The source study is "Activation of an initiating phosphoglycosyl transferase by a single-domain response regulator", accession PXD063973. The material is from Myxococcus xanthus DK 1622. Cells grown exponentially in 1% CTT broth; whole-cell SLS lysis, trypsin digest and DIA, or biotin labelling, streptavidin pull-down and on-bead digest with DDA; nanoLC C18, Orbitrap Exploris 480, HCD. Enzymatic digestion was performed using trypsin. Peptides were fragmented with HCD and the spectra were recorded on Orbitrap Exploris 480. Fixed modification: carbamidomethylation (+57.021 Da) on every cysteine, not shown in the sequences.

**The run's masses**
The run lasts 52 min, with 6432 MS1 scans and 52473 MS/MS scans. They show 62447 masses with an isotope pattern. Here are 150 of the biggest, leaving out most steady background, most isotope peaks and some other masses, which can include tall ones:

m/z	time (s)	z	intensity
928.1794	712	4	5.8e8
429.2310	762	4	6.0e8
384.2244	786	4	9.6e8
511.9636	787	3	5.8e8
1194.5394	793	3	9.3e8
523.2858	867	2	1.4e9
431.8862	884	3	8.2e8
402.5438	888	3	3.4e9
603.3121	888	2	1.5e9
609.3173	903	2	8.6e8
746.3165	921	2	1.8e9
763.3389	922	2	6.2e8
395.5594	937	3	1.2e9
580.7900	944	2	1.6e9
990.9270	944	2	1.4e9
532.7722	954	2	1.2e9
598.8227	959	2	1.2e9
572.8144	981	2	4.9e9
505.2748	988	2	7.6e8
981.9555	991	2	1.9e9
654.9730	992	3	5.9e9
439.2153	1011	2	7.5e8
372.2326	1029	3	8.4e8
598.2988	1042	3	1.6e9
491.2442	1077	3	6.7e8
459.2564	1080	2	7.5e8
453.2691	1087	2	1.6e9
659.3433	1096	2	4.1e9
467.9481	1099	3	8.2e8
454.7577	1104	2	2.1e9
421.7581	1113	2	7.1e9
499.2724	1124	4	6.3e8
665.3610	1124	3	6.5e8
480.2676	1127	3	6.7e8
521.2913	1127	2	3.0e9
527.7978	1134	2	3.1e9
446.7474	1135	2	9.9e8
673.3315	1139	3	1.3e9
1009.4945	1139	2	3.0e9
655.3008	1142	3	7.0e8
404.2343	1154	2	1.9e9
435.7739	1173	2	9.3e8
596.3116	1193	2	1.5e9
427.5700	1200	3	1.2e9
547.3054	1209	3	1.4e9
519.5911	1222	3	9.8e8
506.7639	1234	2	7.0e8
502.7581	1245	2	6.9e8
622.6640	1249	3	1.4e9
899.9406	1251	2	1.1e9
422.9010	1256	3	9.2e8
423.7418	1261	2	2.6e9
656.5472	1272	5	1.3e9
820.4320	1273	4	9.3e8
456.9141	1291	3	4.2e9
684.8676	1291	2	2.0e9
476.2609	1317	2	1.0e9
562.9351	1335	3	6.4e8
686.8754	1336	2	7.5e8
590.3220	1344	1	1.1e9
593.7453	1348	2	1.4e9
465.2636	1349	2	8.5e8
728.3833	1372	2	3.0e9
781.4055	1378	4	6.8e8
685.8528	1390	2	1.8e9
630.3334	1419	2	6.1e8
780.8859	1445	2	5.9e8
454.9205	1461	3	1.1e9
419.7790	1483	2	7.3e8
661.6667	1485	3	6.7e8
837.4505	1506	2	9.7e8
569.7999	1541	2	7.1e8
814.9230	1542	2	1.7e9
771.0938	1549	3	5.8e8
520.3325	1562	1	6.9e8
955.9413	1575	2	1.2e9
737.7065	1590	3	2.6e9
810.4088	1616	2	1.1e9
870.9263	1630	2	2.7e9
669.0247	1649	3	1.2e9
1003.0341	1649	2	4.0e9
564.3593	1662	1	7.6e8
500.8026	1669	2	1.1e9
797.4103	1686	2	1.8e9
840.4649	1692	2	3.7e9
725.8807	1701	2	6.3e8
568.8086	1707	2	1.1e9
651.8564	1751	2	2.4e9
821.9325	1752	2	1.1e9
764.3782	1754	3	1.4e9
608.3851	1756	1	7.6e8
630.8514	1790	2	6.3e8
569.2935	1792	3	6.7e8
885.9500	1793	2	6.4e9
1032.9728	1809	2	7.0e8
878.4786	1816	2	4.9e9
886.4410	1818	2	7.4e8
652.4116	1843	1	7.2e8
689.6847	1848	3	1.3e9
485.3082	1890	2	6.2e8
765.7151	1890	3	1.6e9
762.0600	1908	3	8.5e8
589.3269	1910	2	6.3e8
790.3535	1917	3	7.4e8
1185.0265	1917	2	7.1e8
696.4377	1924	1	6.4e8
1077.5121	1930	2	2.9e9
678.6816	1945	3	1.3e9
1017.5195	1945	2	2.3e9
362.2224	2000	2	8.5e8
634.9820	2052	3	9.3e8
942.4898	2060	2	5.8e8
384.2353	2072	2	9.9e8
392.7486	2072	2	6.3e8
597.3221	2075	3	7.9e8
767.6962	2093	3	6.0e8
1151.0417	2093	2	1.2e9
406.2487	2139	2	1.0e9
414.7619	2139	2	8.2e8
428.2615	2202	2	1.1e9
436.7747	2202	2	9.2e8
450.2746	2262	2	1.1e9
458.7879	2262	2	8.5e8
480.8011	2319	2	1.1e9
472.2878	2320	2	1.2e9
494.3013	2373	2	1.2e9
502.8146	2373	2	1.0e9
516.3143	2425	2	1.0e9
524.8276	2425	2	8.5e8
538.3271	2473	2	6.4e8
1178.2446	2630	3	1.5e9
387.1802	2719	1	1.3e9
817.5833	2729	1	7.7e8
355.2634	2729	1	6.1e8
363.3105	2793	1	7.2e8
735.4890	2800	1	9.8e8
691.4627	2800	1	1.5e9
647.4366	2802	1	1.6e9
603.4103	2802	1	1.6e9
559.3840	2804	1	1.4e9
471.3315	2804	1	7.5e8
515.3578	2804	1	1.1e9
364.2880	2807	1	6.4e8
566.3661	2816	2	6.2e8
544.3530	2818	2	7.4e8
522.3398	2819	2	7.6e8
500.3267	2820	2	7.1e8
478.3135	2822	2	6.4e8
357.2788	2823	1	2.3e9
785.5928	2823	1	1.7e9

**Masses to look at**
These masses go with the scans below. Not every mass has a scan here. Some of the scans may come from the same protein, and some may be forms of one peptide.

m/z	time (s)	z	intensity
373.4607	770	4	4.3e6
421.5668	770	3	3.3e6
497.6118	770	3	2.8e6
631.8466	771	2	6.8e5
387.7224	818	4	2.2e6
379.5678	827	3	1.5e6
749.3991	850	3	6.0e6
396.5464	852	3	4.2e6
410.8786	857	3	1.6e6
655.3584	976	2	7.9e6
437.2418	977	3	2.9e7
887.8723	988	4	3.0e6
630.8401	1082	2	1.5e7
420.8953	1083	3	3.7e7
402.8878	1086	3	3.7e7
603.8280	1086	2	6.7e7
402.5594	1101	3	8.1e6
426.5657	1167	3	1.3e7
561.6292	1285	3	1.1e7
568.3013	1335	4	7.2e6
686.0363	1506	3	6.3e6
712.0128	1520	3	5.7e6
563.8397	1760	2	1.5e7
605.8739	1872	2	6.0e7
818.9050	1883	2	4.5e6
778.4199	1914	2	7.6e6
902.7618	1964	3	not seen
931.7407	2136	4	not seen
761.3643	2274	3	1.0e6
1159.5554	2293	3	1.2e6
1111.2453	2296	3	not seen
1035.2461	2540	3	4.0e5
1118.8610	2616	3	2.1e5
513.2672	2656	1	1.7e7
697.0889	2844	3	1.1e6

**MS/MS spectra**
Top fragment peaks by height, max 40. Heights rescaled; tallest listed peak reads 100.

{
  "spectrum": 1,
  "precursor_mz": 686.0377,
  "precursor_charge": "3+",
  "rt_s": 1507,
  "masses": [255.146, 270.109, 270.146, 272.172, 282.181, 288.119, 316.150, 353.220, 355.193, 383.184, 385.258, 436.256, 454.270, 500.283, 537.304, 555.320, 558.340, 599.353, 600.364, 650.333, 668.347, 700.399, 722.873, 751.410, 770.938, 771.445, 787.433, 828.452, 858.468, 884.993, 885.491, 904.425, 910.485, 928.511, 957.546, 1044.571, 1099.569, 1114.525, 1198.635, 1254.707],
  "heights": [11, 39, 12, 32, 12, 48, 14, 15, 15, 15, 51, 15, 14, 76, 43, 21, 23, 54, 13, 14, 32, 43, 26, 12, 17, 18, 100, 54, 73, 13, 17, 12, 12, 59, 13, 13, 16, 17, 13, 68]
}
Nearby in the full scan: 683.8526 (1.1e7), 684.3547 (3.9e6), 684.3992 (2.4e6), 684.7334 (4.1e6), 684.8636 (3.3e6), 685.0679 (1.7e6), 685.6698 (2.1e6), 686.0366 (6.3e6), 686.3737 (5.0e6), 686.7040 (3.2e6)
What each peak is: 272.17 (y2), 385.26 (y3), 500.28 (y4), 599.35 (y5), 700.40 (y6), 787.43 (y7), 858.47 (y8), 957.55 (y9), 1044.57 (y10), 1254.71 (y12), 770.94 (y15^2), 828.45 (y16^2), 884.99 (y17^2), 928.51 (y18^2), 288.12 (b3), 1099.57 (b11), 1198.64 (b12), 255.15 (y2-NH3), 270.11 (b3-H2O), 316.15 (internal-SID), 771.45 (y15^2 M+1), 885.49 (y17^2 M+1)
Candidates, best first:
1) AESIDTGKPLSVASTVDIPR, probability 0.99
Source protein: 2-aminomuconic semialdehyde dehydrogenase (MXAN_0921, Q1DDU1)

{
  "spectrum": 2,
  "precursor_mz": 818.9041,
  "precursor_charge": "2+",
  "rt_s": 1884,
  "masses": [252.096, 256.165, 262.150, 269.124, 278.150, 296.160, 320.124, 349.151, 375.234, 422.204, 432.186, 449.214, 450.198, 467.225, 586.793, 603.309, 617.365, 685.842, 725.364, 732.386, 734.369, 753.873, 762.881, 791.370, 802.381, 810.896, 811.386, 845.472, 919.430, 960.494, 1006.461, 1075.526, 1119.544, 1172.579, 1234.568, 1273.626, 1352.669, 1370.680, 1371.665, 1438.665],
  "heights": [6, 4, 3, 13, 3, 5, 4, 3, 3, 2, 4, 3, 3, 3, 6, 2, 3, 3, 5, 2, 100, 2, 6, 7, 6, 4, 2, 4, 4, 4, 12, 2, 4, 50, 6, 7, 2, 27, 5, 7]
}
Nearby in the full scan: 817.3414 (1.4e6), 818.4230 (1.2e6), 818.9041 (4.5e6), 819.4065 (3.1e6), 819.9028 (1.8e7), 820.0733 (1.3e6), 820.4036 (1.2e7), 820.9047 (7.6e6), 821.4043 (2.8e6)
What each peak is: 603.31 (y5), 791.37 (y7), 919.43 (y8), 1006.46 (y9), 1119.54 (y10), 1234.57 (y11), 1438.67 (y13), 256.17 (b3)
Candidates, best first:
1) VVGFDLSQGMLDEAR, probability 0.90
Source protein: Methyltransferase domain-containing protein (MXAN_6881, Q1CX77)
Likely co-fragmented peptide: NGPPTPDDLDELLSR, charge 2, m/z 819.90; its peaks: 262.15 (y2), 269.12 (b3), 375.23 (y3), 467.23 (b5), 617.37 (y5), 732.39 (y6), 845.47 (y7), 960.49 (y8), 1075.53 (y9), 1172.58 (y10), 1273.63 (y11), 1370.68 (y12)

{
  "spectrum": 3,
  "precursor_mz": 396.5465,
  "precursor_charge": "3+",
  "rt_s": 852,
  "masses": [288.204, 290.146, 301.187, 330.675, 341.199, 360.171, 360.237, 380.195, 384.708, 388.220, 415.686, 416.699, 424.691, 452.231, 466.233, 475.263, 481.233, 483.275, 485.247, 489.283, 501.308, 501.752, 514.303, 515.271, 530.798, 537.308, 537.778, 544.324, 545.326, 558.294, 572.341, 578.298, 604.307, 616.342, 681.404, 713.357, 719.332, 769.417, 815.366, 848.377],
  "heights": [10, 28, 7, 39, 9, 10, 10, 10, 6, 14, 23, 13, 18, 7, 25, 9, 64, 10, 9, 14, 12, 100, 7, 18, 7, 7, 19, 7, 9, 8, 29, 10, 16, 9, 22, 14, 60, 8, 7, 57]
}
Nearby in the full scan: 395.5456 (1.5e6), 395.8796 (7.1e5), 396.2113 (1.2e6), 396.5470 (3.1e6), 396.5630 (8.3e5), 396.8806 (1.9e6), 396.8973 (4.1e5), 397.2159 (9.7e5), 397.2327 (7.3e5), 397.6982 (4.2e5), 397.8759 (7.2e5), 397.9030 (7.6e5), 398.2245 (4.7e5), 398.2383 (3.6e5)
What each peak is: 360.24 (y3), 489.28 (y4), 604.31 (y5), 719.33 (y6), 360.17 (y6^2), 848.38 (y7), 424.69 (y7^2), 481.23 (y8^2), 537.78 (y9^2), 415.69 (y7-H2O^2)
Candidates, best first:
1) LIIEDDEGRK, probability 0.99
Source protein: FHA domain/tetratricopeptide repeat protein (MXAN_5591, Q1D0U3)

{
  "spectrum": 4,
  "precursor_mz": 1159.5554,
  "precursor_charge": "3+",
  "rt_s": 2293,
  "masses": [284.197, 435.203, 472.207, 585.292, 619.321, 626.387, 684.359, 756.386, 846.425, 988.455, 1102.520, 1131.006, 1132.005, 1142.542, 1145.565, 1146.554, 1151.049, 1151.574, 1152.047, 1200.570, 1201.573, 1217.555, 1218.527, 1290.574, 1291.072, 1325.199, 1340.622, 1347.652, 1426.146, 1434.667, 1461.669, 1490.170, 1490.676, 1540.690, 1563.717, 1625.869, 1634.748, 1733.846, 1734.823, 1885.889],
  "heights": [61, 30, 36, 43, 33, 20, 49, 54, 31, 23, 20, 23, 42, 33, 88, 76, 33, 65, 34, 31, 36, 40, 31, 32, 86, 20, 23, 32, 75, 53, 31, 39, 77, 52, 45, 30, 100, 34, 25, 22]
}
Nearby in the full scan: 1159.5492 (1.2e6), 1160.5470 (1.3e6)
What each peak is: none
Candidates, best first: no confident match

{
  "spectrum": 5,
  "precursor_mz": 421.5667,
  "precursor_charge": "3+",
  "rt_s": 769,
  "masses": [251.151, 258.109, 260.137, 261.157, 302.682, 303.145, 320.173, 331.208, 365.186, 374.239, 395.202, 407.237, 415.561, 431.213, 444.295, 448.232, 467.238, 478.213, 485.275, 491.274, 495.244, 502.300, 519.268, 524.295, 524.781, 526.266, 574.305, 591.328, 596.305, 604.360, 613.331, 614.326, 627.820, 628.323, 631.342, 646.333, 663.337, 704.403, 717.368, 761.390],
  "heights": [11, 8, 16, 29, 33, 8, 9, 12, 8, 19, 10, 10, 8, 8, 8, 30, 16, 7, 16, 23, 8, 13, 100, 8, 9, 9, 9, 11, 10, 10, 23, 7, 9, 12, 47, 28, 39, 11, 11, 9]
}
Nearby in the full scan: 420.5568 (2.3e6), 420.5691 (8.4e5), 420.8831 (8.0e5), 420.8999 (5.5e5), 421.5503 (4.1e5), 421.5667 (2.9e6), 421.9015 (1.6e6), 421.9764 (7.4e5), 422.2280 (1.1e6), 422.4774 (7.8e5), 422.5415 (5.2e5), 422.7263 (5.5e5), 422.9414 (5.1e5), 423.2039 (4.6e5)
What each peak is: 261.16 (y2), 374.24 (y3), 502.30 (y4), 631.34 (y5), 320.17 (b2), 448.23 (b3), 519.27 (b4), 260.14 (b4^2), 761.39 (b6), 485.28 (y4-NH3), 613.33 (y5-H2O), 303.15 (b2-NH3), 491.27 (a4), 415.56 (precursor-H2O^3), 258.11 (internal-EQ)
Candidates, best first:
1) YRQAIEQLNK, probability 0.99
Source protein: FHA domain/tetratricopeptide repeat protein (MXAN_5591, Q1D0U3)

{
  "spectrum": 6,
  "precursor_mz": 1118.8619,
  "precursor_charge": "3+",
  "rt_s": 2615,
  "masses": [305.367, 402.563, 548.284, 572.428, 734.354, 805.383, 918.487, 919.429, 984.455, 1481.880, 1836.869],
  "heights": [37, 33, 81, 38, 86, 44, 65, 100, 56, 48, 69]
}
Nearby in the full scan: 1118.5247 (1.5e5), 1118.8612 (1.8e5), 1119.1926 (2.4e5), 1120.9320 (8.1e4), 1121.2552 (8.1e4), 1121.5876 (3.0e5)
What each peak is: 548.28 (y5), 734.35 (y6), 805.38 (y7), 918.49 (y8), 1836.87 (y16), 984.46 (y17^2), 919.43 (b8)
Candidates, best first:
1) TNQEEIFGPVASIMPFDSEDEVLAWANSTR selected as M+1, probability 0.60
Source protein: 2-aminomuconic semialdehyde dehydrogenase (MXAN_0921, Q1DDU1), if the peptide is right

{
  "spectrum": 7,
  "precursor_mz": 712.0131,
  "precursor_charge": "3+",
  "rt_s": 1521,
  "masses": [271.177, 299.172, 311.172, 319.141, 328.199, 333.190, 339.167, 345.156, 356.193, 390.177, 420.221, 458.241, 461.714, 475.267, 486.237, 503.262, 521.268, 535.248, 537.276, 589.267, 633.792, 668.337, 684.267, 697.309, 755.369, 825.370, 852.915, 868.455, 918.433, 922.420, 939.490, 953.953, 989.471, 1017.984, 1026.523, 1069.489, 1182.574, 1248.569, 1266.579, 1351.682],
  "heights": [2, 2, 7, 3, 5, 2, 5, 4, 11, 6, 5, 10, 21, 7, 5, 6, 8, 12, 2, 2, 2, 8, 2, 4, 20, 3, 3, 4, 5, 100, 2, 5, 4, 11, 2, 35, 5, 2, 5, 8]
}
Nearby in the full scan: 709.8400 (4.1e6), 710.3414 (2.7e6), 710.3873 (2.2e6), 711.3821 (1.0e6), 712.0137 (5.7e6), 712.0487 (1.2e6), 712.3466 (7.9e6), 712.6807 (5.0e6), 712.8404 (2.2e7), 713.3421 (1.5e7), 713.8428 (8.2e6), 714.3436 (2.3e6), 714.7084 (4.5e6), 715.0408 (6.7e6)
What each peak is: 420.22 (y4), 521.27 (y5), 668.34 (y6), 755.37 (y7), 868.46 (y8), 939.49 (y9), 1026.52 (y10), 1351.68 (y13), 852.92 (y16^2), 918.43 (y17^2), 953.95 (y18^2), 989.47 (y19^2), 1017.98 (y20^2), 299.17 (b4), 1266.58 (b13), 633.79 (b13^2), 503.26 (y5-H2O), 589.27 (b12-H2O^2), 1248.57 (b13-H2O), 271.18 (a4)
Candidates, best first:
1) VGAAMSEHPDISAISFTGSTR, probability 0.99
Source protein: 2-aminomuconic semialdehyde dehydrogenase (MXAN_0921, Q1DDU1)

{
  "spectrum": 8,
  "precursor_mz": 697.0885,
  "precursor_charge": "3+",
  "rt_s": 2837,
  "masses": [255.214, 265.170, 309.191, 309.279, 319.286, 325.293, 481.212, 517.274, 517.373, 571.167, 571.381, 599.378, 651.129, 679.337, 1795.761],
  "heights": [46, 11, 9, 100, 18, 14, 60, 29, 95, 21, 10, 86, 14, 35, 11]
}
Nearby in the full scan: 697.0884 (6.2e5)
What each peak is: none
Candidates, best first: not identified

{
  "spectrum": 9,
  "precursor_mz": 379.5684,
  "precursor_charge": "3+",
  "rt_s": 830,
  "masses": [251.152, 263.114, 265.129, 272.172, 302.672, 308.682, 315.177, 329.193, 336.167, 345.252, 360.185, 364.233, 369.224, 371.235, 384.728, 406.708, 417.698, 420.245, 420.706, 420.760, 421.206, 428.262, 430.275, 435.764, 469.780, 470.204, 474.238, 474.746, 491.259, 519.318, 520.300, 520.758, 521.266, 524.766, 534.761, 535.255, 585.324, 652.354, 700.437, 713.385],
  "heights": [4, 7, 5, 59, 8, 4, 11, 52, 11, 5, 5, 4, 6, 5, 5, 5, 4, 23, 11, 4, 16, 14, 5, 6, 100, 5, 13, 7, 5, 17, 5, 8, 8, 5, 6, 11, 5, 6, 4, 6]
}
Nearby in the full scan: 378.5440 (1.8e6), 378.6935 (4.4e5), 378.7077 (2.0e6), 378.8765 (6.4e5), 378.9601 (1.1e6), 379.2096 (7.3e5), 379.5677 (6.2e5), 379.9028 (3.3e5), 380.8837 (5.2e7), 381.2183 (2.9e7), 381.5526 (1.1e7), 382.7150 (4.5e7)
What each peak is: 272.17 (y2), 369.22 (y3), 384.73 (y7^2), 420.25 (y8^2), 469.78 (y9^2), 519.32 (y10^2), 652.35 (y6-NH3)
Candidates, best first:
1) VVVAVSGRPPR, probability 0.99
Source protein: Ribonuclease R (rnr, Q1D4N8)

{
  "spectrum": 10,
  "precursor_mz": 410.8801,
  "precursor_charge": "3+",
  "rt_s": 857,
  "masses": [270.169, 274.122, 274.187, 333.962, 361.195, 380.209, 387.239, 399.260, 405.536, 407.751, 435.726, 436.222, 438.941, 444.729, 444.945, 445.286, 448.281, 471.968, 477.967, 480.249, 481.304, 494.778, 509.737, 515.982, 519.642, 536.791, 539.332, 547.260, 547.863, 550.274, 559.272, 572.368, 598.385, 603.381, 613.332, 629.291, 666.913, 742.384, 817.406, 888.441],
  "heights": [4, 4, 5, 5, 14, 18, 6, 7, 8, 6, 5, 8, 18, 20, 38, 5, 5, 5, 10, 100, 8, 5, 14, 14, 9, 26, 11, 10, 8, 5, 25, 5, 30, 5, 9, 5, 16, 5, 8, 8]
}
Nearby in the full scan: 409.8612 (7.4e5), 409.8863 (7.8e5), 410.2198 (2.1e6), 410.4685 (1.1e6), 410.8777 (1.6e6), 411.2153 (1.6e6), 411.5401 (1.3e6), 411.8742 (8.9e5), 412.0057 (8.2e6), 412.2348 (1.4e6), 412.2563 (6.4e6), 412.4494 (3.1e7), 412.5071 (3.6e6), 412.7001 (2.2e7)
What each peak is: 361.20 (y2), 547.26 (y4), 509.74 (y8^2), 559.27 (y9^2), 613.33 (b5), 435.73 (b8^2), 550.27 (y9-H2O^2)
Candidates, best first:
1) LVREDAGEWR, probability 0.99
Source protein: FHA domain/tetratricopeptide repeat protein (MXAN_5591, Q1D0U3)

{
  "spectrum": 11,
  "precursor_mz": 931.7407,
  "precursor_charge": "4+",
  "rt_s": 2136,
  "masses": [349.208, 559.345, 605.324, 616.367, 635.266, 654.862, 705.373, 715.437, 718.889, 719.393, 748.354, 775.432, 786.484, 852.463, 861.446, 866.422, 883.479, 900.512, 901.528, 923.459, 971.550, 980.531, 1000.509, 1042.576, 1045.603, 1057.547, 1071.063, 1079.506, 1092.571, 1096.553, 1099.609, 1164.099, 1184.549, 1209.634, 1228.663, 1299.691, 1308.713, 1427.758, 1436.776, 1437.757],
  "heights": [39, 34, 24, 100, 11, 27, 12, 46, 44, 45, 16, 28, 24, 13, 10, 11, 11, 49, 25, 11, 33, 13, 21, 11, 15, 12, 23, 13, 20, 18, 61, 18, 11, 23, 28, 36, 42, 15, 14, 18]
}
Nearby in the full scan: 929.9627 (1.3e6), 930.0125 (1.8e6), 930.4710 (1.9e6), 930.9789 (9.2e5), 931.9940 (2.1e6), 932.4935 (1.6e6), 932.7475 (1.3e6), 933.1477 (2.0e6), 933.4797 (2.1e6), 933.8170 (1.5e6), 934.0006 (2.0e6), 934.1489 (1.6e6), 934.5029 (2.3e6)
What each peak is: 349.21 (y3), 559.35 (y5), 616.37 (y6), 715.44 (y7), 786.48 (y8), 900.51 (y9), 971.55 (y10), 1042.58 (y11), 1099.61 (y12), 1228.66 (y13), 1299.69 (y14), 1427.76 (y15), 1057.55 (y31^3), 1096.55 (b11), 1209.63 (b12), 605.32 (b12^2), 1308.71 (b13), 654.86 (b13^2), 1436.78 (b14), 718.89 (b14^2), 775.43 (b15^2), 861.45 (b17^2), 1000.51 (b19^2), 1092.57 (b21^2), 883.48 (y9-NH3), 705.37 (y15-H2O^2), 852.46 (b17-H2O^2), 719.39 (b14^2 M+1)
Candidates, best first:
1) IAGQSPLKEGDLVQIGDYDLALQAEGAANAVGPITTK, probability 0.99
Source protein: FHA domain/tetratricopeptide repeat protein (MXAN_5591, Q1D0U3)

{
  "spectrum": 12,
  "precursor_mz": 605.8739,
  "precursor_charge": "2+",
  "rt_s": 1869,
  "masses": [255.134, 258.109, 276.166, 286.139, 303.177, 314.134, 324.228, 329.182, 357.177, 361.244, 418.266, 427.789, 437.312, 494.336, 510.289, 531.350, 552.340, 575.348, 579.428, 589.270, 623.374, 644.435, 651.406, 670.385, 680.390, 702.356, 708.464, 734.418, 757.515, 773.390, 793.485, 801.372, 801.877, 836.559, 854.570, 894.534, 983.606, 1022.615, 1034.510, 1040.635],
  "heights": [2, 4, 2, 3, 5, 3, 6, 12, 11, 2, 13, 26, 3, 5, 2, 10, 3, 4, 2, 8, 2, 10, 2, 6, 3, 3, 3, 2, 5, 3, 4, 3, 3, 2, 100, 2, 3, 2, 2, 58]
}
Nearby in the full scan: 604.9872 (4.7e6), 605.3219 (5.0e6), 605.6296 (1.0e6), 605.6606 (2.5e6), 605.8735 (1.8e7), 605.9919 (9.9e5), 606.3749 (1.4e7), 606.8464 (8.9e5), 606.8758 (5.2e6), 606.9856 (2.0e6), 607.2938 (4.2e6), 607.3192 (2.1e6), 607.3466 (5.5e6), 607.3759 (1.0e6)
What each peak is: 418.27 (y4), 1040.64 (y10), 494.34 (b5), 793.49 (b8), 1022.62 (y10-H2O), 324.23 (internal-PLI), 623.37 (internal-PLIDLA)
Candidates, best first:
1) IGPLIDLASALK, probability 0.85
Source protein: Uncharacterized protein (BHS09_18770, A0AAE6KT47)
Likely co-fragmented peptide: VEPLLVEPYALGNDQR, charge 3, m/z 604.99; its peaks: 303.18 (y2), 552.34 (b5), 589.27 (y5), 651.41 (b6), 702.36 (y6), 773.39 (y7)

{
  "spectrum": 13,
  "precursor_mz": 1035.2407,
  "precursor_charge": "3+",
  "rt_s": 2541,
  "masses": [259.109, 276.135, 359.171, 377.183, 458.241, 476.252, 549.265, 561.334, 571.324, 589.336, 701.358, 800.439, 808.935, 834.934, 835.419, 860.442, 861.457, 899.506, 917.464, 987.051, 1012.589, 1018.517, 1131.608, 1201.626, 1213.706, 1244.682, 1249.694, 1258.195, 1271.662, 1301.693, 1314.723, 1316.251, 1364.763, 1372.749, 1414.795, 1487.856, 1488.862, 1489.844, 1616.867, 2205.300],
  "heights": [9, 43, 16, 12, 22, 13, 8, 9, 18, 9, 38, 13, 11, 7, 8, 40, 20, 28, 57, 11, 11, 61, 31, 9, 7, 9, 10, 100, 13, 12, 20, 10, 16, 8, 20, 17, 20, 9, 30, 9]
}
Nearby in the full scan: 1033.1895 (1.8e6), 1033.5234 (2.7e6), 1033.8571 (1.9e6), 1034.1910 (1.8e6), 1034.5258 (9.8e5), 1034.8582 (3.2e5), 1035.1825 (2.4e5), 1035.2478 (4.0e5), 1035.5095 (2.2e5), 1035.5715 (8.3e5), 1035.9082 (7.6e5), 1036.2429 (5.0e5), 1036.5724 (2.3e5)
What each peak is: 549.27 (y5), 860.44 (y8), 917.46 (y9), 1018.52 (y10), 1131.61 (y11), 1244.68 (y12), 1301.69 (y13), 1372.75 (y14), 1616.87 (y16), 808.94 (y16^2), 1258.20 (y25^2), 1314.72 (y26^2), 1414.80 (y28^2), 276.14 (b2), 377.18 (b3), 476.25 (b4), 589.34 (b5), 1487.86 (b14), 987.05 (b19^2), 1249.69 (y25-NH3^2), 259.11 (b2-NH3), 359.17 (b3-H2O), 458.24 (b4-H2O), 571.32 (b5-H2O), 1201.63 (b11-NH3), 1488.86 (b14 M+1)
Candidates, best first:
1) FQTVIPQLGPHGLVPFAGLLTGPTLASSER, probability 0.90
Source protein: Outer membrane protein beta-barrel domain-containing protein (MXAN_4025, Q1D569)

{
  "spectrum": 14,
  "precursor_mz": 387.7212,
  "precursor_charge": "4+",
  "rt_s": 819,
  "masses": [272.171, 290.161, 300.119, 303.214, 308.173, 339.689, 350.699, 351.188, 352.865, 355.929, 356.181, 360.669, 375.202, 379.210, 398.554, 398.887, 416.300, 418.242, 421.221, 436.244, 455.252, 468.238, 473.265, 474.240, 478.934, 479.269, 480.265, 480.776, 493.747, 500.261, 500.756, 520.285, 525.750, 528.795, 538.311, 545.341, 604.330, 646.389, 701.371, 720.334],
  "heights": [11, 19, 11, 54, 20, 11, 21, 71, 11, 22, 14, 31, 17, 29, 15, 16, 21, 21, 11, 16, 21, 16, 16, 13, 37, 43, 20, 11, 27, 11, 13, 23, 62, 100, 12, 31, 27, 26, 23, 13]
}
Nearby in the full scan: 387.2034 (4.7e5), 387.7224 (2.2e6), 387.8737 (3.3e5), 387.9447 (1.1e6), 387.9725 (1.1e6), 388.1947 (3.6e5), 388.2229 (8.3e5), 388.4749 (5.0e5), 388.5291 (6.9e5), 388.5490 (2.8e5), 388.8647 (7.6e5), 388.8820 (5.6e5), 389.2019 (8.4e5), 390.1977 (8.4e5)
What each peak is: 303.21 (y2), 416.30 (y3), 545.34 (y4), 646.39 (y5), 480.27 (y8^2), 528.80 (y9^2), 352.87 (y9^3), 398.55 (y10^3), 436.24 (y11^3), 455.25 (y12^3), 478.93 (y13^3), 520.29 (y9-NH3^2), 379.21 (b8-NH3^2), 493.75 (b10-NH3^2), 308.17 (internal-GLH), 398.89 (y10^3 M+1), 479.27 (y13^3 M+1)
Candidates, best first:
1) LAGLHPGQQTELKR, probability 0.99
Source protein: Ribonuclease R (rnr, Q1D4N8)

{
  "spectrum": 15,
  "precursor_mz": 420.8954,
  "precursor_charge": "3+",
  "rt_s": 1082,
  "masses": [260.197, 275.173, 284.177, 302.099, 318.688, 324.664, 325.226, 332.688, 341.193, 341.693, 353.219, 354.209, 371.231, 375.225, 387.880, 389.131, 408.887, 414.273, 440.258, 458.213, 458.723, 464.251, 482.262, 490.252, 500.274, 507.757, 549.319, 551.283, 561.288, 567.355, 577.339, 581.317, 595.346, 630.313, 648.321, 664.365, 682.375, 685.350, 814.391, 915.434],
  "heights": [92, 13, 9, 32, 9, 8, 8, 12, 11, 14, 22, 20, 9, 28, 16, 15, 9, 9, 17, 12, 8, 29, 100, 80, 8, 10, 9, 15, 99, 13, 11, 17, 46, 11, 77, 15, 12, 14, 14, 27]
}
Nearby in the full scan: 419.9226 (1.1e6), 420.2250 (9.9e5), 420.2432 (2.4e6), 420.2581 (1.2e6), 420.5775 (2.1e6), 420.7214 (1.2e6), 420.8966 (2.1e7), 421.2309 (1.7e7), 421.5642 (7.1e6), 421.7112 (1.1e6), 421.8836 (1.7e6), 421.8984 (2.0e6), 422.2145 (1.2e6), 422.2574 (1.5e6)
What each peak is: 260.20 (y2), 375.23 (y3), 490.25 (y4), 561.29 (y5), 648.32 (y6), 324.66 (y6^2), 371.23 (b3), 500.27 (b4), 630.31 (y6-H2O), 353.22 (b3-H2O), 482.26 (b4-H2O), 595.35 (b5-H2O), 682.38 (b6-H2O), 341.69 (b6-H2O^2), 302.10 (internal-ADD), 389.13 (internal-SADD)
Candidates, best first:
1) ELKELSADDLK, probability 0.99
Source protein: Large ribosomal subunit protein uL29 (rpmC, Q1D767)

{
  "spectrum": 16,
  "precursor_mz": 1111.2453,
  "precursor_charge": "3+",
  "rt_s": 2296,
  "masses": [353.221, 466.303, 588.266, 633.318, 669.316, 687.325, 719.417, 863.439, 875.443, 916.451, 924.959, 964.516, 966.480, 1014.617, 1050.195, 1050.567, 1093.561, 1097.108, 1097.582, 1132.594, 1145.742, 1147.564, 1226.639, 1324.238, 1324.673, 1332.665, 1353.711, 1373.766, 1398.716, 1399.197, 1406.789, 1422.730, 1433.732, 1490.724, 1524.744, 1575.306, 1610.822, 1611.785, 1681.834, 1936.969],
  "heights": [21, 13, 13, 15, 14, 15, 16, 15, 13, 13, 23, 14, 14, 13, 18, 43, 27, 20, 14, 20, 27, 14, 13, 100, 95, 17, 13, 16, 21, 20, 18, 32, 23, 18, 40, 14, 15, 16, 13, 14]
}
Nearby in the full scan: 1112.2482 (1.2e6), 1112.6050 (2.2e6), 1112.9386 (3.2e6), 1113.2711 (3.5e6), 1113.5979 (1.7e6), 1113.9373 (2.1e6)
What each peak is: 633.32 (y5), 1422.73 (y12), 1332.67 (y24^2), 1433.73 (y26^2), 353.22 (b4), 466.30 (b5)
Candidates, best first:
1) IAPALAMGNCVVAKPSEVTPMTAYLLAQVCR, probability 0.60
Source protein: 2-aminomuconic semialdehyde dehydrogenase (MXAN_0921, Q1DDU1), if the peptide is right

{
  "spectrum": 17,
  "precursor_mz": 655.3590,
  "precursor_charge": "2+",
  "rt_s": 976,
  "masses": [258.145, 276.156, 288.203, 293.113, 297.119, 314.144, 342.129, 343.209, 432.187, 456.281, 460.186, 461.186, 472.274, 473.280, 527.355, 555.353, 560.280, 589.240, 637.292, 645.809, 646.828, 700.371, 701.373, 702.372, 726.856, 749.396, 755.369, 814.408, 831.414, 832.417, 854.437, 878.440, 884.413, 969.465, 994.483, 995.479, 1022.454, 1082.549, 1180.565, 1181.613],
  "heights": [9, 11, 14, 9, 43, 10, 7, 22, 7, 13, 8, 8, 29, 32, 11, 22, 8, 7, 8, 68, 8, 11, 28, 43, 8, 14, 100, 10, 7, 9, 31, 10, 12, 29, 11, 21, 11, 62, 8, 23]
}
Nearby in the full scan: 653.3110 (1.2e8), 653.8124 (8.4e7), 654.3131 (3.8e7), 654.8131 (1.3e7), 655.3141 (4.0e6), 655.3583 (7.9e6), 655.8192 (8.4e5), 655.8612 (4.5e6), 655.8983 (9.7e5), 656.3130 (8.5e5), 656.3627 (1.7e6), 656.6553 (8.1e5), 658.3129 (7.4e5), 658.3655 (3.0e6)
What each peak is: 343.21 (y3), 755.37 (y7), 854.44 (y8), 969.47 (y9), 1082.55 (y10), 1181.61 (y11), 456.28 (b4), 555.35 (b5), 527.36 (a5)
Candidates, best first:
1) KVLDVPAEDAPR, probability 0.99
Source protein: FHA domain/tetratricopeptide repeat protein (MXAN_5591, Q1D0U3)

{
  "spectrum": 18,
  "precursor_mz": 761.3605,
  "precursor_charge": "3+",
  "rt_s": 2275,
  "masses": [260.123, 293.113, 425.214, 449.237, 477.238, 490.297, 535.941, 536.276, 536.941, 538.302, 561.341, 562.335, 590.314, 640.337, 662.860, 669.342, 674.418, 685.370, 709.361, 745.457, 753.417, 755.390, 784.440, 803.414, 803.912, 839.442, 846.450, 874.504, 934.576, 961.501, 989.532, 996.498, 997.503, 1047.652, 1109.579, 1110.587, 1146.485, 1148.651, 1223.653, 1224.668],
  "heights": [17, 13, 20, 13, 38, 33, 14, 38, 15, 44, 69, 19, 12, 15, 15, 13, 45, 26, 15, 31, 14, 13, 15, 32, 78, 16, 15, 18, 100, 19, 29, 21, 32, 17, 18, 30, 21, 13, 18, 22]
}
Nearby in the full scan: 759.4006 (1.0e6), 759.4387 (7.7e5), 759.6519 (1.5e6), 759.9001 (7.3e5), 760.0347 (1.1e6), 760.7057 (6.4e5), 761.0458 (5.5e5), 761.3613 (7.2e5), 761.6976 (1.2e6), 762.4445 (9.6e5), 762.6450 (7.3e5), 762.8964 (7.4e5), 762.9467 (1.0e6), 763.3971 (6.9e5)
What each peak is: 490.30 (y4), 561.34 (y5), 674.42 (y6), 745.46 (y7), 874.50 (y8), 989.53 (y9), 425.21 (b4), 538.30 (b5), 685.37 (b6), 1146.49 (b10)
Candidates, best first:
1) NPNVIFADCDFDEALATTLR, probability 0.99
Source protein: 2-aminomuconic semialdehyde dehydrogenase (MXAN_0921, Q1DDU1)

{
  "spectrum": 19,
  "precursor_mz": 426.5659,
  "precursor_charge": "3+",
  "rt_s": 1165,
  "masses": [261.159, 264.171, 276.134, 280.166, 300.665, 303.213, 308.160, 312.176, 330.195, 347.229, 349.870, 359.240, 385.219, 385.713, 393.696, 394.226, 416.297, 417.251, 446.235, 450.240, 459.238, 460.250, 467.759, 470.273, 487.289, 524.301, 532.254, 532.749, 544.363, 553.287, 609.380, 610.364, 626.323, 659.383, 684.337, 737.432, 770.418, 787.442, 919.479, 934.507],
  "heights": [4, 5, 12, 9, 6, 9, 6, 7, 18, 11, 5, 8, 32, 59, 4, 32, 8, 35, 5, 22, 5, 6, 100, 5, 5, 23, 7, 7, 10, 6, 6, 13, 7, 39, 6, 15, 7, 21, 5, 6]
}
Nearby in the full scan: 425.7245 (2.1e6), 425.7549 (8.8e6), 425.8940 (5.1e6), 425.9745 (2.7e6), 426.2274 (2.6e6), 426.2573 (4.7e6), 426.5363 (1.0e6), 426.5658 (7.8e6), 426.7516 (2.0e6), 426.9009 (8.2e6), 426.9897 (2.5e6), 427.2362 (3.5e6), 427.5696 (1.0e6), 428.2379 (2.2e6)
What each peak is: 303.21 (y2), 416.30 (y3), 659.38 (y5), 330.20 (y5^2), 787.44 (y6), 394.23 (y6^2), 934.51 (y7), 467.76 (y7^2), 312.18 (y7^3), 524.30 (y8^2), 349.87 (y8^3), 264.17 (y4-NH3^2), 770.42 (y6-NH3), 385.22 (y6-H2O^2), 385.71 (y6-NH3^2), 261.16 (internal-LF), 276.13 (internal-FQ)
Candidates, best first:
1) ETLFQDQLKR, probability 0.99
Source protein: Large ribosomal subunit protein uL29 (rpmC, Q1D767)

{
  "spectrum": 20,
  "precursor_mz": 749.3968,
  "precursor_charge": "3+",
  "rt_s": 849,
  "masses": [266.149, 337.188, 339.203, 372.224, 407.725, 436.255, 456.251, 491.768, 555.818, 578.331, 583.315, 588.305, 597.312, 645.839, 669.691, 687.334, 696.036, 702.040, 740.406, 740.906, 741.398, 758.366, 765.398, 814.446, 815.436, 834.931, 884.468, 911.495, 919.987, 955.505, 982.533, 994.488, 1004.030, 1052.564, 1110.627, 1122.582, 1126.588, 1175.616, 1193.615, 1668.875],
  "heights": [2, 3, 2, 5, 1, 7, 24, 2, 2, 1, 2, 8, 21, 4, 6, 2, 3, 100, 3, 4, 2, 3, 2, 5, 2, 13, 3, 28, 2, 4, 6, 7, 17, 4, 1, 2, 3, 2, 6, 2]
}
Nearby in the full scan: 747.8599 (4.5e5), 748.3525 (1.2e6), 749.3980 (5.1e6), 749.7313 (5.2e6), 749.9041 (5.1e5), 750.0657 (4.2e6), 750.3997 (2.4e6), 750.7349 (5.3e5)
What each peak is: 814.45 (y9), 407.73 (y9^2), 911.50 (y10), 456.25 (y10^2), 982.53 (y11), 491.77 (y11^2), 1110.63 (y12), 555.82 (y12^2), 834.93 (y18^2), 884.47 (y19^2), 919.99 (y20^2), 955.51 (y21^2), 1004.03 (y22^2), 669.69 (y22^3), 1052.56 (y23^2), 702.04 (y23^3), 337.19 (b4), 578.33 (b7), 765.40 (b17^2), 266.15 (internal-APP), 339.20 (internal-PAAV), 436.26 (internal-PPAAV)
Candidates, best first:
1) AAPPAAVPSSGTEKAPPAAQSAAAK, probability 0.90
Source protein: FHA domain/tetratricopeptide repeat protein (MXAN_5591, Q1D0U3)

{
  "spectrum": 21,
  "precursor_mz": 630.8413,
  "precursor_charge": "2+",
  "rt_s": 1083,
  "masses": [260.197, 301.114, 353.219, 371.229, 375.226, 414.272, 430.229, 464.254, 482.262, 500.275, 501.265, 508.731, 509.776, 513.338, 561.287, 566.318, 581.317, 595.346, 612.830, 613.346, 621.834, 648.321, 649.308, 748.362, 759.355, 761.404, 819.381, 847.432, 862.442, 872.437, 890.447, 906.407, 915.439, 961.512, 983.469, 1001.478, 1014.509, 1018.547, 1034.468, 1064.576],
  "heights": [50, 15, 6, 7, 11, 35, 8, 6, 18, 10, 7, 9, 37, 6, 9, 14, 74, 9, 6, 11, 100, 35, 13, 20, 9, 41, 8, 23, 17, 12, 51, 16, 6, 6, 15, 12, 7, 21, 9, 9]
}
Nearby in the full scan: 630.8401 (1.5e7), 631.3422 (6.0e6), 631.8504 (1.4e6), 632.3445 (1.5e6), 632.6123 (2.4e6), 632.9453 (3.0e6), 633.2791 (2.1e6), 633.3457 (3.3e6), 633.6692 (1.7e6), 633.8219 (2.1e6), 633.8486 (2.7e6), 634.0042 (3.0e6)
The same neutral mass as scan 15, in a different charge state and at about the same time. The peaks in common include scan 15's b3, b4, y2, y3, y5 and y6.
What each peak is: 260.20 (y2), 375.23 (y3), 561.29 (y5), 648.32 (y6), 761.40 (y7), 890.45 (y8), 1018.55 (y9), 509.78 (y9^2), 566.32 (y10^2), 371.23 (b3), 500.28 (b4), 1001.48 (b9), 872.44 (y8-H2O), 501.27 (y9-NH3^2), 353.22 (b3-H2O), 482.26 (b4-H2O), 595.35 (b5-H2O), 983.47 (b9-H2O), 621.83 (precursor-H2O^2)
Candidates, best first:
1) ELKELSADDLK, probability 0.90
Source protein: Large ribosomal subunit protein uL29 (rpmC, Q1D767)

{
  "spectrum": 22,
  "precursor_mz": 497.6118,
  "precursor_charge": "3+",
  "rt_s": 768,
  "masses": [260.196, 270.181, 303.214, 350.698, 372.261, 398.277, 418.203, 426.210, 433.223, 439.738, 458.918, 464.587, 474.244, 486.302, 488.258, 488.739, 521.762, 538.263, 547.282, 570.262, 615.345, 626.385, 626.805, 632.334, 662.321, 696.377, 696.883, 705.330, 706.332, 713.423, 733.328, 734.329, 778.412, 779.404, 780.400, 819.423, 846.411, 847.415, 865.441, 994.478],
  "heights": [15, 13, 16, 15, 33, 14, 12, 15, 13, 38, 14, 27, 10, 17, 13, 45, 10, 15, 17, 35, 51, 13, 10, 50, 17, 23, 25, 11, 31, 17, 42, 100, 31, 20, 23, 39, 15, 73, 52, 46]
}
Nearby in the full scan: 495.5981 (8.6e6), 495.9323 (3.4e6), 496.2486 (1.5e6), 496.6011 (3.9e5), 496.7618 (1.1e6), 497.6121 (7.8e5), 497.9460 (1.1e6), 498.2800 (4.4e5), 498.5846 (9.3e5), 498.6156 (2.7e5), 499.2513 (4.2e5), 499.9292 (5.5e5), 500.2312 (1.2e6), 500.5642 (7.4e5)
What each peak is: 372.26 (y3), 486.30 (y4), 615.35 (y5), 778.41 (y6), 865.44 (y7), 433.22 (y7^2), 994.48 (y8), 547.28 (y9^2), 632.33 (y11^2), 696.38 (y12^2), 464.59 (y12^3), 398.28 (b4), 626.39 (b6), 713.42 (b7), 488.74 (y8-H2O^2), 270.18 (internal-GLV), 696.88 (y12^2 M+1)
Candidates, best first:
1) VKGLVESYENPKK, probability 0.99
Source protein: FHA domain/tetratricopeptide repeat protein (MXAN_5591, Q1D0U3)

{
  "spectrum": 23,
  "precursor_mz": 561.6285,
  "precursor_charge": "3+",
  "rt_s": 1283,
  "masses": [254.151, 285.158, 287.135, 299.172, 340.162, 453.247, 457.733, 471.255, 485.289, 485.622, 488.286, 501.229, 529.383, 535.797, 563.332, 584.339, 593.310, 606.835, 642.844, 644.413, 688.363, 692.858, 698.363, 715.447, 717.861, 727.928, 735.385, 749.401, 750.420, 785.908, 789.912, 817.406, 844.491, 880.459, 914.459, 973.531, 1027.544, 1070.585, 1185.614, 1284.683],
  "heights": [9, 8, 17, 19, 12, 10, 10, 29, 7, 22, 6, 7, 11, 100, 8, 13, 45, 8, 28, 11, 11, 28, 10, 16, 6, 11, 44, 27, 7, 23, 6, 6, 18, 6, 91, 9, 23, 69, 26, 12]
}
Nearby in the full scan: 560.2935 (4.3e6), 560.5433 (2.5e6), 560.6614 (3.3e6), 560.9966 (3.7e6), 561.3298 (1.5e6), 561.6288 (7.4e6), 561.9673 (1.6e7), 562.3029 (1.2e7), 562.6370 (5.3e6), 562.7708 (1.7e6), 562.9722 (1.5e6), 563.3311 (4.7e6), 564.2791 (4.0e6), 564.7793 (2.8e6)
What each peak is: 488.29 (y4), 688.36 (y6), 817.41 (y7), 914.46 (y8), 457.73 (y8^2), 1027.54 (y9), 606.84 (y11^2), 692.86 (y13^2), 749.40 (y14^2), 299.17 (b3), 471.26 (y4-NH3)
Candidates, best first:
1) NALGDGKLPEAEEALR, probability 0.99
Source protein: FHA domain/tetratricopeptide repeat protein (MXAN_5591, Q1D0U3)

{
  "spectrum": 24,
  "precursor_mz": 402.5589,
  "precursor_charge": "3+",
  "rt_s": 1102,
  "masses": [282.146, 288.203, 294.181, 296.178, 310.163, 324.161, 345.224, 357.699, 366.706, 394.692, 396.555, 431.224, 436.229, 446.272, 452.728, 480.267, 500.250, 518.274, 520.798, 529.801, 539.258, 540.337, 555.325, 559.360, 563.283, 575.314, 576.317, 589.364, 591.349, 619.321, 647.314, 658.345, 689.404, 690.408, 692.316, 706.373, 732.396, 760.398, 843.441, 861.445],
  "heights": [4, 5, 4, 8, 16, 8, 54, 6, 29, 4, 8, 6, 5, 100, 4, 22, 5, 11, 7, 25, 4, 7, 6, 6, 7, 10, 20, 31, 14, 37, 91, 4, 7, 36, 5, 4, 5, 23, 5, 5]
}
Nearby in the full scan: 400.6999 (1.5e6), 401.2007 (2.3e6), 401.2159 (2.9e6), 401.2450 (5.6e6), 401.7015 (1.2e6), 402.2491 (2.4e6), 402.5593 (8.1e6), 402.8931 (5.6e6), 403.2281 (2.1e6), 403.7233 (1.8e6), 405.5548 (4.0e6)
What each peak is: 345.22 (y3), 446.27 (y4), 559.36 (y5), 480.27 (y8^2), 529.80 (y9^2), 518.27 (b4), 647.31 (b5), 324.16 (b5^2), 760.40 (b6), 861.45 (b7), 431.22 (b7^2), 520.80 (y9-H2O^2), 843.44 (b7-H2O), 619.32 (a5), 396.56 (precursor-H2O^3)
Candidates, best first:
1) FVRDEITIGR, probability 0.99
Source protein: FHA domain/tetratricopeptide repeat protein (MXAN_5591, Q1D0U3)

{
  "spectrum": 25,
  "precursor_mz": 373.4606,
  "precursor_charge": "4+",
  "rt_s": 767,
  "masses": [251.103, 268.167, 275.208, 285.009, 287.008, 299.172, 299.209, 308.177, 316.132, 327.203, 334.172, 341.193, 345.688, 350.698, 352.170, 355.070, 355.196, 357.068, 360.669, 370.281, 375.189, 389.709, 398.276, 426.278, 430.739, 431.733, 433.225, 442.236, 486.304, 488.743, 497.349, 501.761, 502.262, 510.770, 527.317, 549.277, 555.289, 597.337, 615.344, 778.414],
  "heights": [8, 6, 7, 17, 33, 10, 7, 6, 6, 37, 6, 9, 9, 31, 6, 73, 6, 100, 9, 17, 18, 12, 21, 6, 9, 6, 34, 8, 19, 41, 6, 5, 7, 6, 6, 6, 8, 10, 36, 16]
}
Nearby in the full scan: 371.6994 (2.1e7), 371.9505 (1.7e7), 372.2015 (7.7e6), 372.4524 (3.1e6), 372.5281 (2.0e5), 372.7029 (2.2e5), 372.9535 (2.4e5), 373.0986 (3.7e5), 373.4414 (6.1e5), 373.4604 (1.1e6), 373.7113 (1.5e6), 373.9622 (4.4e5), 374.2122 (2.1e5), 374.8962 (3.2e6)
Same neutral mass as scan 22, at another charge and at about the same time. Recurring here: scan 22's b4, y4, y5, y6 and y7^2.
What each peak is: 275.21 (y2), 486.30 (y4), 615.34 (y5), 308.18 (y5^2), 778.41 (y6), 389.71 (y6^2), 433.23 (y7^2), 398.28 (b4), 497.35 (b5), 597.34 (y5-H2O), 299.17 (y5-H2O^2), 488.74 (y8-H2O^2), 268.17 (b3-NH3), 370.28 (a4), 299.21 (internal-KGL)
Candidates, best first:
1) VKGLVESYENPKK, probability 0.99
Source protein: FHA domain/tetratricopeptide repeat protein (MXAN_5591, Q1D0U3)

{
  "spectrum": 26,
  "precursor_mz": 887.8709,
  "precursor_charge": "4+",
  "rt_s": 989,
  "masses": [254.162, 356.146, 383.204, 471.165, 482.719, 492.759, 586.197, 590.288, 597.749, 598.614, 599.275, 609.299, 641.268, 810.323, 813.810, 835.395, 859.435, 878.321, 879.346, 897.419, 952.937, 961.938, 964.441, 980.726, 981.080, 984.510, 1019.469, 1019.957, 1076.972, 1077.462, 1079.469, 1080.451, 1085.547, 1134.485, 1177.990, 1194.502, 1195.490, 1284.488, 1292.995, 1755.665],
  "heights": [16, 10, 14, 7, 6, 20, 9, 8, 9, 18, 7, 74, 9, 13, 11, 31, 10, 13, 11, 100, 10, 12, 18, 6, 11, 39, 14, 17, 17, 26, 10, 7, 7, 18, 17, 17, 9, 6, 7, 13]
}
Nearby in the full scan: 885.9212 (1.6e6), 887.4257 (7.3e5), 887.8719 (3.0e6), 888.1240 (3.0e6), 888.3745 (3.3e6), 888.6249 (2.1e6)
What each peak is: 590.29 (y6), 984.51 (y10), 492.76 (y10^2), 1085.55 (y11), 897.42 (y17^2), 598.61 (y17^3), 961.94 (y18^2), 1019.47 (y19^2), 1076.97 (y20^2), 1134.49 (y21^2), 1177.99 (y22^2), 980.73 (y27^3), 254.16 (b2), 383.20 (b3), 609.30 (b5), 835.40 (b7), 964.44 (b8), 482.72 (b8^2), 1079.47 (b9), 1194.50 (b10), 597.75 (b10^2), 641.27 (b11^2), 813.81 (b14^2), 1755.67 (b15), 878.32 (b15^2), 952.94 (y18-H2O^2), 1284.49 (y24-NH3^2), 356.15 (internal-EPE), 586.20 (internal-PEEDD)
Candidates, best first:
1) RPEPEPEEDDSDDDEPEESEHTPPSLSAADAR, probability 0.90
Source protein: FHA domain/tetratricopeptide repeat protein (MXAN_5591, Q1D0U3)

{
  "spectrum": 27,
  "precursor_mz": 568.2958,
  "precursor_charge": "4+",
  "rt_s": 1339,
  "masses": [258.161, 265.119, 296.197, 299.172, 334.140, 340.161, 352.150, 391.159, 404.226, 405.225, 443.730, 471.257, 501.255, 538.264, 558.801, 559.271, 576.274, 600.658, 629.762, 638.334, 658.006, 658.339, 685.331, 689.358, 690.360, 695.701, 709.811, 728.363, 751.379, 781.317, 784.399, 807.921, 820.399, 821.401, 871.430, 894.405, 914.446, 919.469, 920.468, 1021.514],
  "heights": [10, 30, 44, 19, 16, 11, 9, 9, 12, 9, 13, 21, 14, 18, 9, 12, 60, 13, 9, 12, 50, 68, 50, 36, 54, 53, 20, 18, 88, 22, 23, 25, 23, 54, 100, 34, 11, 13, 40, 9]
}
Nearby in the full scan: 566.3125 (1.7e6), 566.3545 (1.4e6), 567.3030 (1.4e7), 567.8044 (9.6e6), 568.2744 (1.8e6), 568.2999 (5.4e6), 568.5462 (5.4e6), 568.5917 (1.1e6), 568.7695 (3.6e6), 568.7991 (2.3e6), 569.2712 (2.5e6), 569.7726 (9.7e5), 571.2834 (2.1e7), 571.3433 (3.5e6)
What each peak is: 638.33 (y12^2), 751.38 (y14^2), 501.26 (y14^3), 807.92 (y15^2), 600.66 (y17^3), 658.01 (y19^3), 695.70 (y20^3), 299.17 (b3), 658.34 (y19^3 M+1)
Candidates, best first:
1) NALGDGKLPEAEEALRESAATK, probability 0.90
Source protein: FHA domain/tetratricopeptide repeat protein (MXAN_5591, Q1D0U3)

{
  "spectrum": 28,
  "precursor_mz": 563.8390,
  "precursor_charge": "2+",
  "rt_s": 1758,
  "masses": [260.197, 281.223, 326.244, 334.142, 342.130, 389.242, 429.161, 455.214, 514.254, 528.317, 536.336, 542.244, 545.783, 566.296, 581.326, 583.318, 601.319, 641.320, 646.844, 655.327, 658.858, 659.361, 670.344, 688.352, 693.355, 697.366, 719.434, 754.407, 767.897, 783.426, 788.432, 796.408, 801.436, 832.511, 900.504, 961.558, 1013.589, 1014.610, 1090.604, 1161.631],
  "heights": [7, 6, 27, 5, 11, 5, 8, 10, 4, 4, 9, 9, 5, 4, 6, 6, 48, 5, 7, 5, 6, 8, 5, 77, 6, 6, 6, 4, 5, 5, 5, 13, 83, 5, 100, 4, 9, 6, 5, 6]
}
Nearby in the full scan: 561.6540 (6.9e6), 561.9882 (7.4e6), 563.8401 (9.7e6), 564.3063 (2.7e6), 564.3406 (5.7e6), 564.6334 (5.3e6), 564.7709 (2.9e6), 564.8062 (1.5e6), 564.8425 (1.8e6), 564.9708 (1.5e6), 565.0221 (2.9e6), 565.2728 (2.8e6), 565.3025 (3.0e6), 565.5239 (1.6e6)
What each peak is: 260.20 (y2), 389.24 (y3), 601.32 (y5), 688.35 (y6), 801.44 (y7), 900.50 (y8), 1013.59 (y9), 326.24 (b3), 670.34 (y6-H2O), 783.43 (y7-H2O), 342.13 (internal-PDE), 429.16 (internal-SPDE), 455.21 (internal-PDEL)
Candidates, best first:
1) LLVLSPDELK, probability 0.99
Source protein: FHA domain/tetratricopeptide repeat protein (MXAN_5591, Q1D0U3)

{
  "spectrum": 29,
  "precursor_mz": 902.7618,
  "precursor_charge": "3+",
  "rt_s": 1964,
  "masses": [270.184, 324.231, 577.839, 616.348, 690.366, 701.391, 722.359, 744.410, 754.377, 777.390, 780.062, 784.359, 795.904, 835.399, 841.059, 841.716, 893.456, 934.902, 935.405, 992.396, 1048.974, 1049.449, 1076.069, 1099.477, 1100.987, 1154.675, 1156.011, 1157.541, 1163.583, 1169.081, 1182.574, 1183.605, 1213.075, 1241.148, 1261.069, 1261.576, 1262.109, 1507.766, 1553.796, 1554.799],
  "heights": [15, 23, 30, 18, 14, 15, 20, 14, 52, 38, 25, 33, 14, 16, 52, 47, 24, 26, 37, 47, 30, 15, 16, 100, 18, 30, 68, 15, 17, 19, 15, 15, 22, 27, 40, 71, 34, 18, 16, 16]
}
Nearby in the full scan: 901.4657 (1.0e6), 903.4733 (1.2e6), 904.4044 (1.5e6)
What each peak is: 784.36 (y13^2), 934.90 (y16^2), 992.40 (y17^2), 1099.48 (y19^2), 1156.01 (y20^2), 1261.07 (y22^2), 841.06 (y22^3), 324.23 (internal-IPL), 935.41 (y16^2 M+1), 1261.58 (y22^2 M+1)
Candidates, best first:
1) AIPLITIDGEDARDFDDAVCVEDR selected as M+1, probability 0.90
Source protein: Ribonuclease R (rnr, Q1D4N8)

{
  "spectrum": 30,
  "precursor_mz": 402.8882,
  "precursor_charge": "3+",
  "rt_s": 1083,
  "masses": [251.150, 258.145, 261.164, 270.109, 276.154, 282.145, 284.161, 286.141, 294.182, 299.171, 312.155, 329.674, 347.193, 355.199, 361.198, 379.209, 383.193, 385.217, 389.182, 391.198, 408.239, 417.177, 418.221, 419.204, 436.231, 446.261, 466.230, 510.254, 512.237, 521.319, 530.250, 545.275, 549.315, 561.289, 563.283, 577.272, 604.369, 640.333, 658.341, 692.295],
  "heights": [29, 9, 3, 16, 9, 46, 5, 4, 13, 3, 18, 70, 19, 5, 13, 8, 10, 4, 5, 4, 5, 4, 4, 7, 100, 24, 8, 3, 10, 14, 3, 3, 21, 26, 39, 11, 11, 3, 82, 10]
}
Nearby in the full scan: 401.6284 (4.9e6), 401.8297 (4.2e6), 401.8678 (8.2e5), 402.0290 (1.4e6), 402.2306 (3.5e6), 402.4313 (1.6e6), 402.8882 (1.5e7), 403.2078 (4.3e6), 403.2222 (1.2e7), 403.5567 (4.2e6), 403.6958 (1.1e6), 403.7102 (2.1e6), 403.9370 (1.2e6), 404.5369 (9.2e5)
What each peak is: 276.15 (y2), 347.19 (y3), 446.26 (y4), 561.29 (y5), 658.34 (y6), 329.67 (y6^2), 251.15 (b2), 379.21 (b3), 436.23 (b4), 549.32 (b5), 258.15 (y2-H2O), 640.33 (y6-H2O), 361.20 (b3-H2O), 418.22 (b4-H2O), 419.20 (b4-NH3), 408.24 (a4), 521.32 (a5), 286.14 (internal-DVA), 299.17 (internal-LQG), 312.16 (internal-PDV), 383.19 (internal-GLPD), 512.24 (internal-PDVAE)
Candidates, best first:
1) HLQGLPDVAEK, probability 0.99
Source protein: Uncharacterized protein (MXAN_5088, Q1D281)

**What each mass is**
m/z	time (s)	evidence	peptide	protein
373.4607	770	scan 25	VKGLVESYENPKK	FHA domain/tetratricopeptide repeat protein (Q1D0U3)
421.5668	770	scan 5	YRQAIEQLNK	FHA domain/tetratricopeptide repeat protein (Q1D0U3)
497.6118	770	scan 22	VKGLVESYENPKK	FHA domain/tetratricopeptide repeat protein (Q1D0U3)
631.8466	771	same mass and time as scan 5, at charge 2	YRQAIEQLNK	FHA domain/tetratricopeptide repeat protein (Q1D0U3)
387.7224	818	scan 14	LAGLHPGQQTELKR	rnr
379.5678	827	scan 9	VVVAVSGRPPR	rnr
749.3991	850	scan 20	AAPPAAVPSSGTEKAPPAAQSAAAK	FHA domain/tetratricopeptide repeat protein (Q1D0U3)
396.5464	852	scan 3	LIIEDDEGRK	FHA domain/tetratricopeptide repeat protein (Q1D0U3)
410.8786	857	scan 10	LVREDAGEWR	FHA domain/tetratricopeptide repeat protein (Q1D0U3)
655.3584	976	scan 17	KVLDVPAEDAPR	FHA domain/tetratricopeptide repeat protein (Q1D0U3)
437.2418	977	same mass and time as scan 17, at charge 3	KVLDVPAEDAPR	FHA domain/tetratricopeptide repeat protein (Q1D0U3)
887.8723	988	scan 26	RPEPEPEEDDSDDDEPEESEHTPPSLSAADAR	FHA domain/tetratricopeptide repeat protein (Q1D0U3)
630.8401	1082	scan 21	ELKELSADDLK	rpmC
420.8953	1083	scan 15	ELKELSADDLK	rpmC
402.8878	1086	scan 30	HLQGLPDVAEK	Uncharacterized protein (Q1D281)
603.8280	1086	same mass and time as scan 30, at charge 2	HLQGLPDVAEK	Uncharacterized protein (Q1D281)
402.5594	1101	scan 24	FVRDEITIGR	FHA domain/tetratricopeptide repeat protein (Q1D0U3)
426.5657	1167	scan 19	ETLFQDQLKR	rpmC
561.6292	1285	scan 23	NALGDGKLPEAEEALR	FHA domain/tetratricopeptide repeat protein (Q1D0U3)
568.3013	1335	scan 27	NALGDGKLPEAEEALRESAATK	FHA domain/tetratricopeptide repeat protein (Q1D0U3)
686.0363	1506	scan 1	AESIDTGKPLSVASTVDIPR	2-aminomuconic semialdehyde dehydrogenase (Q1DDU1)
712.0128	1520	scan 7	VGAAMSEHPDISAISFTGSTR	2-aminomuconic semialdehyde dehydrogenase (Q1DDU1)
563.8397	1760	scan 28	LLVLSPDELK	FHA domain/tetratricopeptide repeat protein (Q1D0U3)
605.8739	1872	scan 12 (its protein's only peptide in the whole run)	IGPLIDLASALK	Uncharacterized protein (A0AAE6KT47) (rests on one peptide)
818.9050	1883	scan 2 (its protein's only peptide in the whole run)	VVGFDLSQGMLDEAR	Methyltransferase domain-containing protein (Q1CX77) (rests on one peptide)
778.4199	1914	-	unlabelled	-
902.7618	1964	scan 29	AIPLITIDGEDARDFDDAVCVEDR selected as M+1	rnr
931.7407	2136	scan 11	IAGQSPLKEGDLVQIGDYDLALQAEGAANAVGPITTK	FHA domain/tetratricopeptide repeat protein (Q1D0U3)
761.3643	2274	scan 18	NPNVIFADCDFDEALATTLR	2-aminomuconic semialdehyde dehydrogenase (Q1DDU1)
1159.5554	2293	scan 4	unlabelled	-
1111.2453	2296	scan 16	IAPALAMGNCVVAKPSEVTPMTAYLLAQVCR (uncertain)	2-aminomuconic semialdehyde dehydrogenase (Q1DDU1), if the peptide is right
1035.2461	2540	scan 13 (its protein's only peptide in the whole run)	FQTVIPQLGPHGLVPFAGLLTGPTLASSER	Outer membrane protein beta-barrel domain-containing protein (Q1D569) (rests on one peptide)
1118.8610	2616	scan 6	TNQEEIFGPVASIMPFDSEDEVLAWANSTR selected as M+1 (uncertain)	2-aminomuconic semialdehyde dehydrogenase (Q1DDU1), if the peptide is right
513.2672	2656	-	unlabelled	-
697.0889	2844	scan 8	unlabelled	-

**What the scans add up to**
- Scans 1, 7 and 18: 3 peptides of 2-aminomuconic semialdehyde dehydrogenase (MXAN_0921, Q1DDU1). These scans cover residues 86-105, 209-229 and 253-272 of its 480 residues. Scans 6 and 16 may belong here too.
- Scans 3, 5, 10, 11, 17, 20, 22, 23, 24, 25, 26, 27 and 28: 12 peptides of FHA domain/tetratricopeptide repeat protein (MXAN_5591, Q1D0U3). These scans cover residues 4-13, 18-27, 72-108, 113-144, 163-184, 219-228, 426-447, 467-491, 505-514 and 562-574 of its 574 residues.
- Scans 9, 14 and 29: 3 peptides of Ribonuclease R (rnr, Q1D4N8). These scans cover residues 27-40, 209-219 and 351-374 of its 1182 residues.
- Scans 15, 19 and 21: 2 peptides of Large ribosomal subunit protein uL29 (rpmC, Q1D767). These scans cover residues 10-20 and 28-37 of its 68 residues.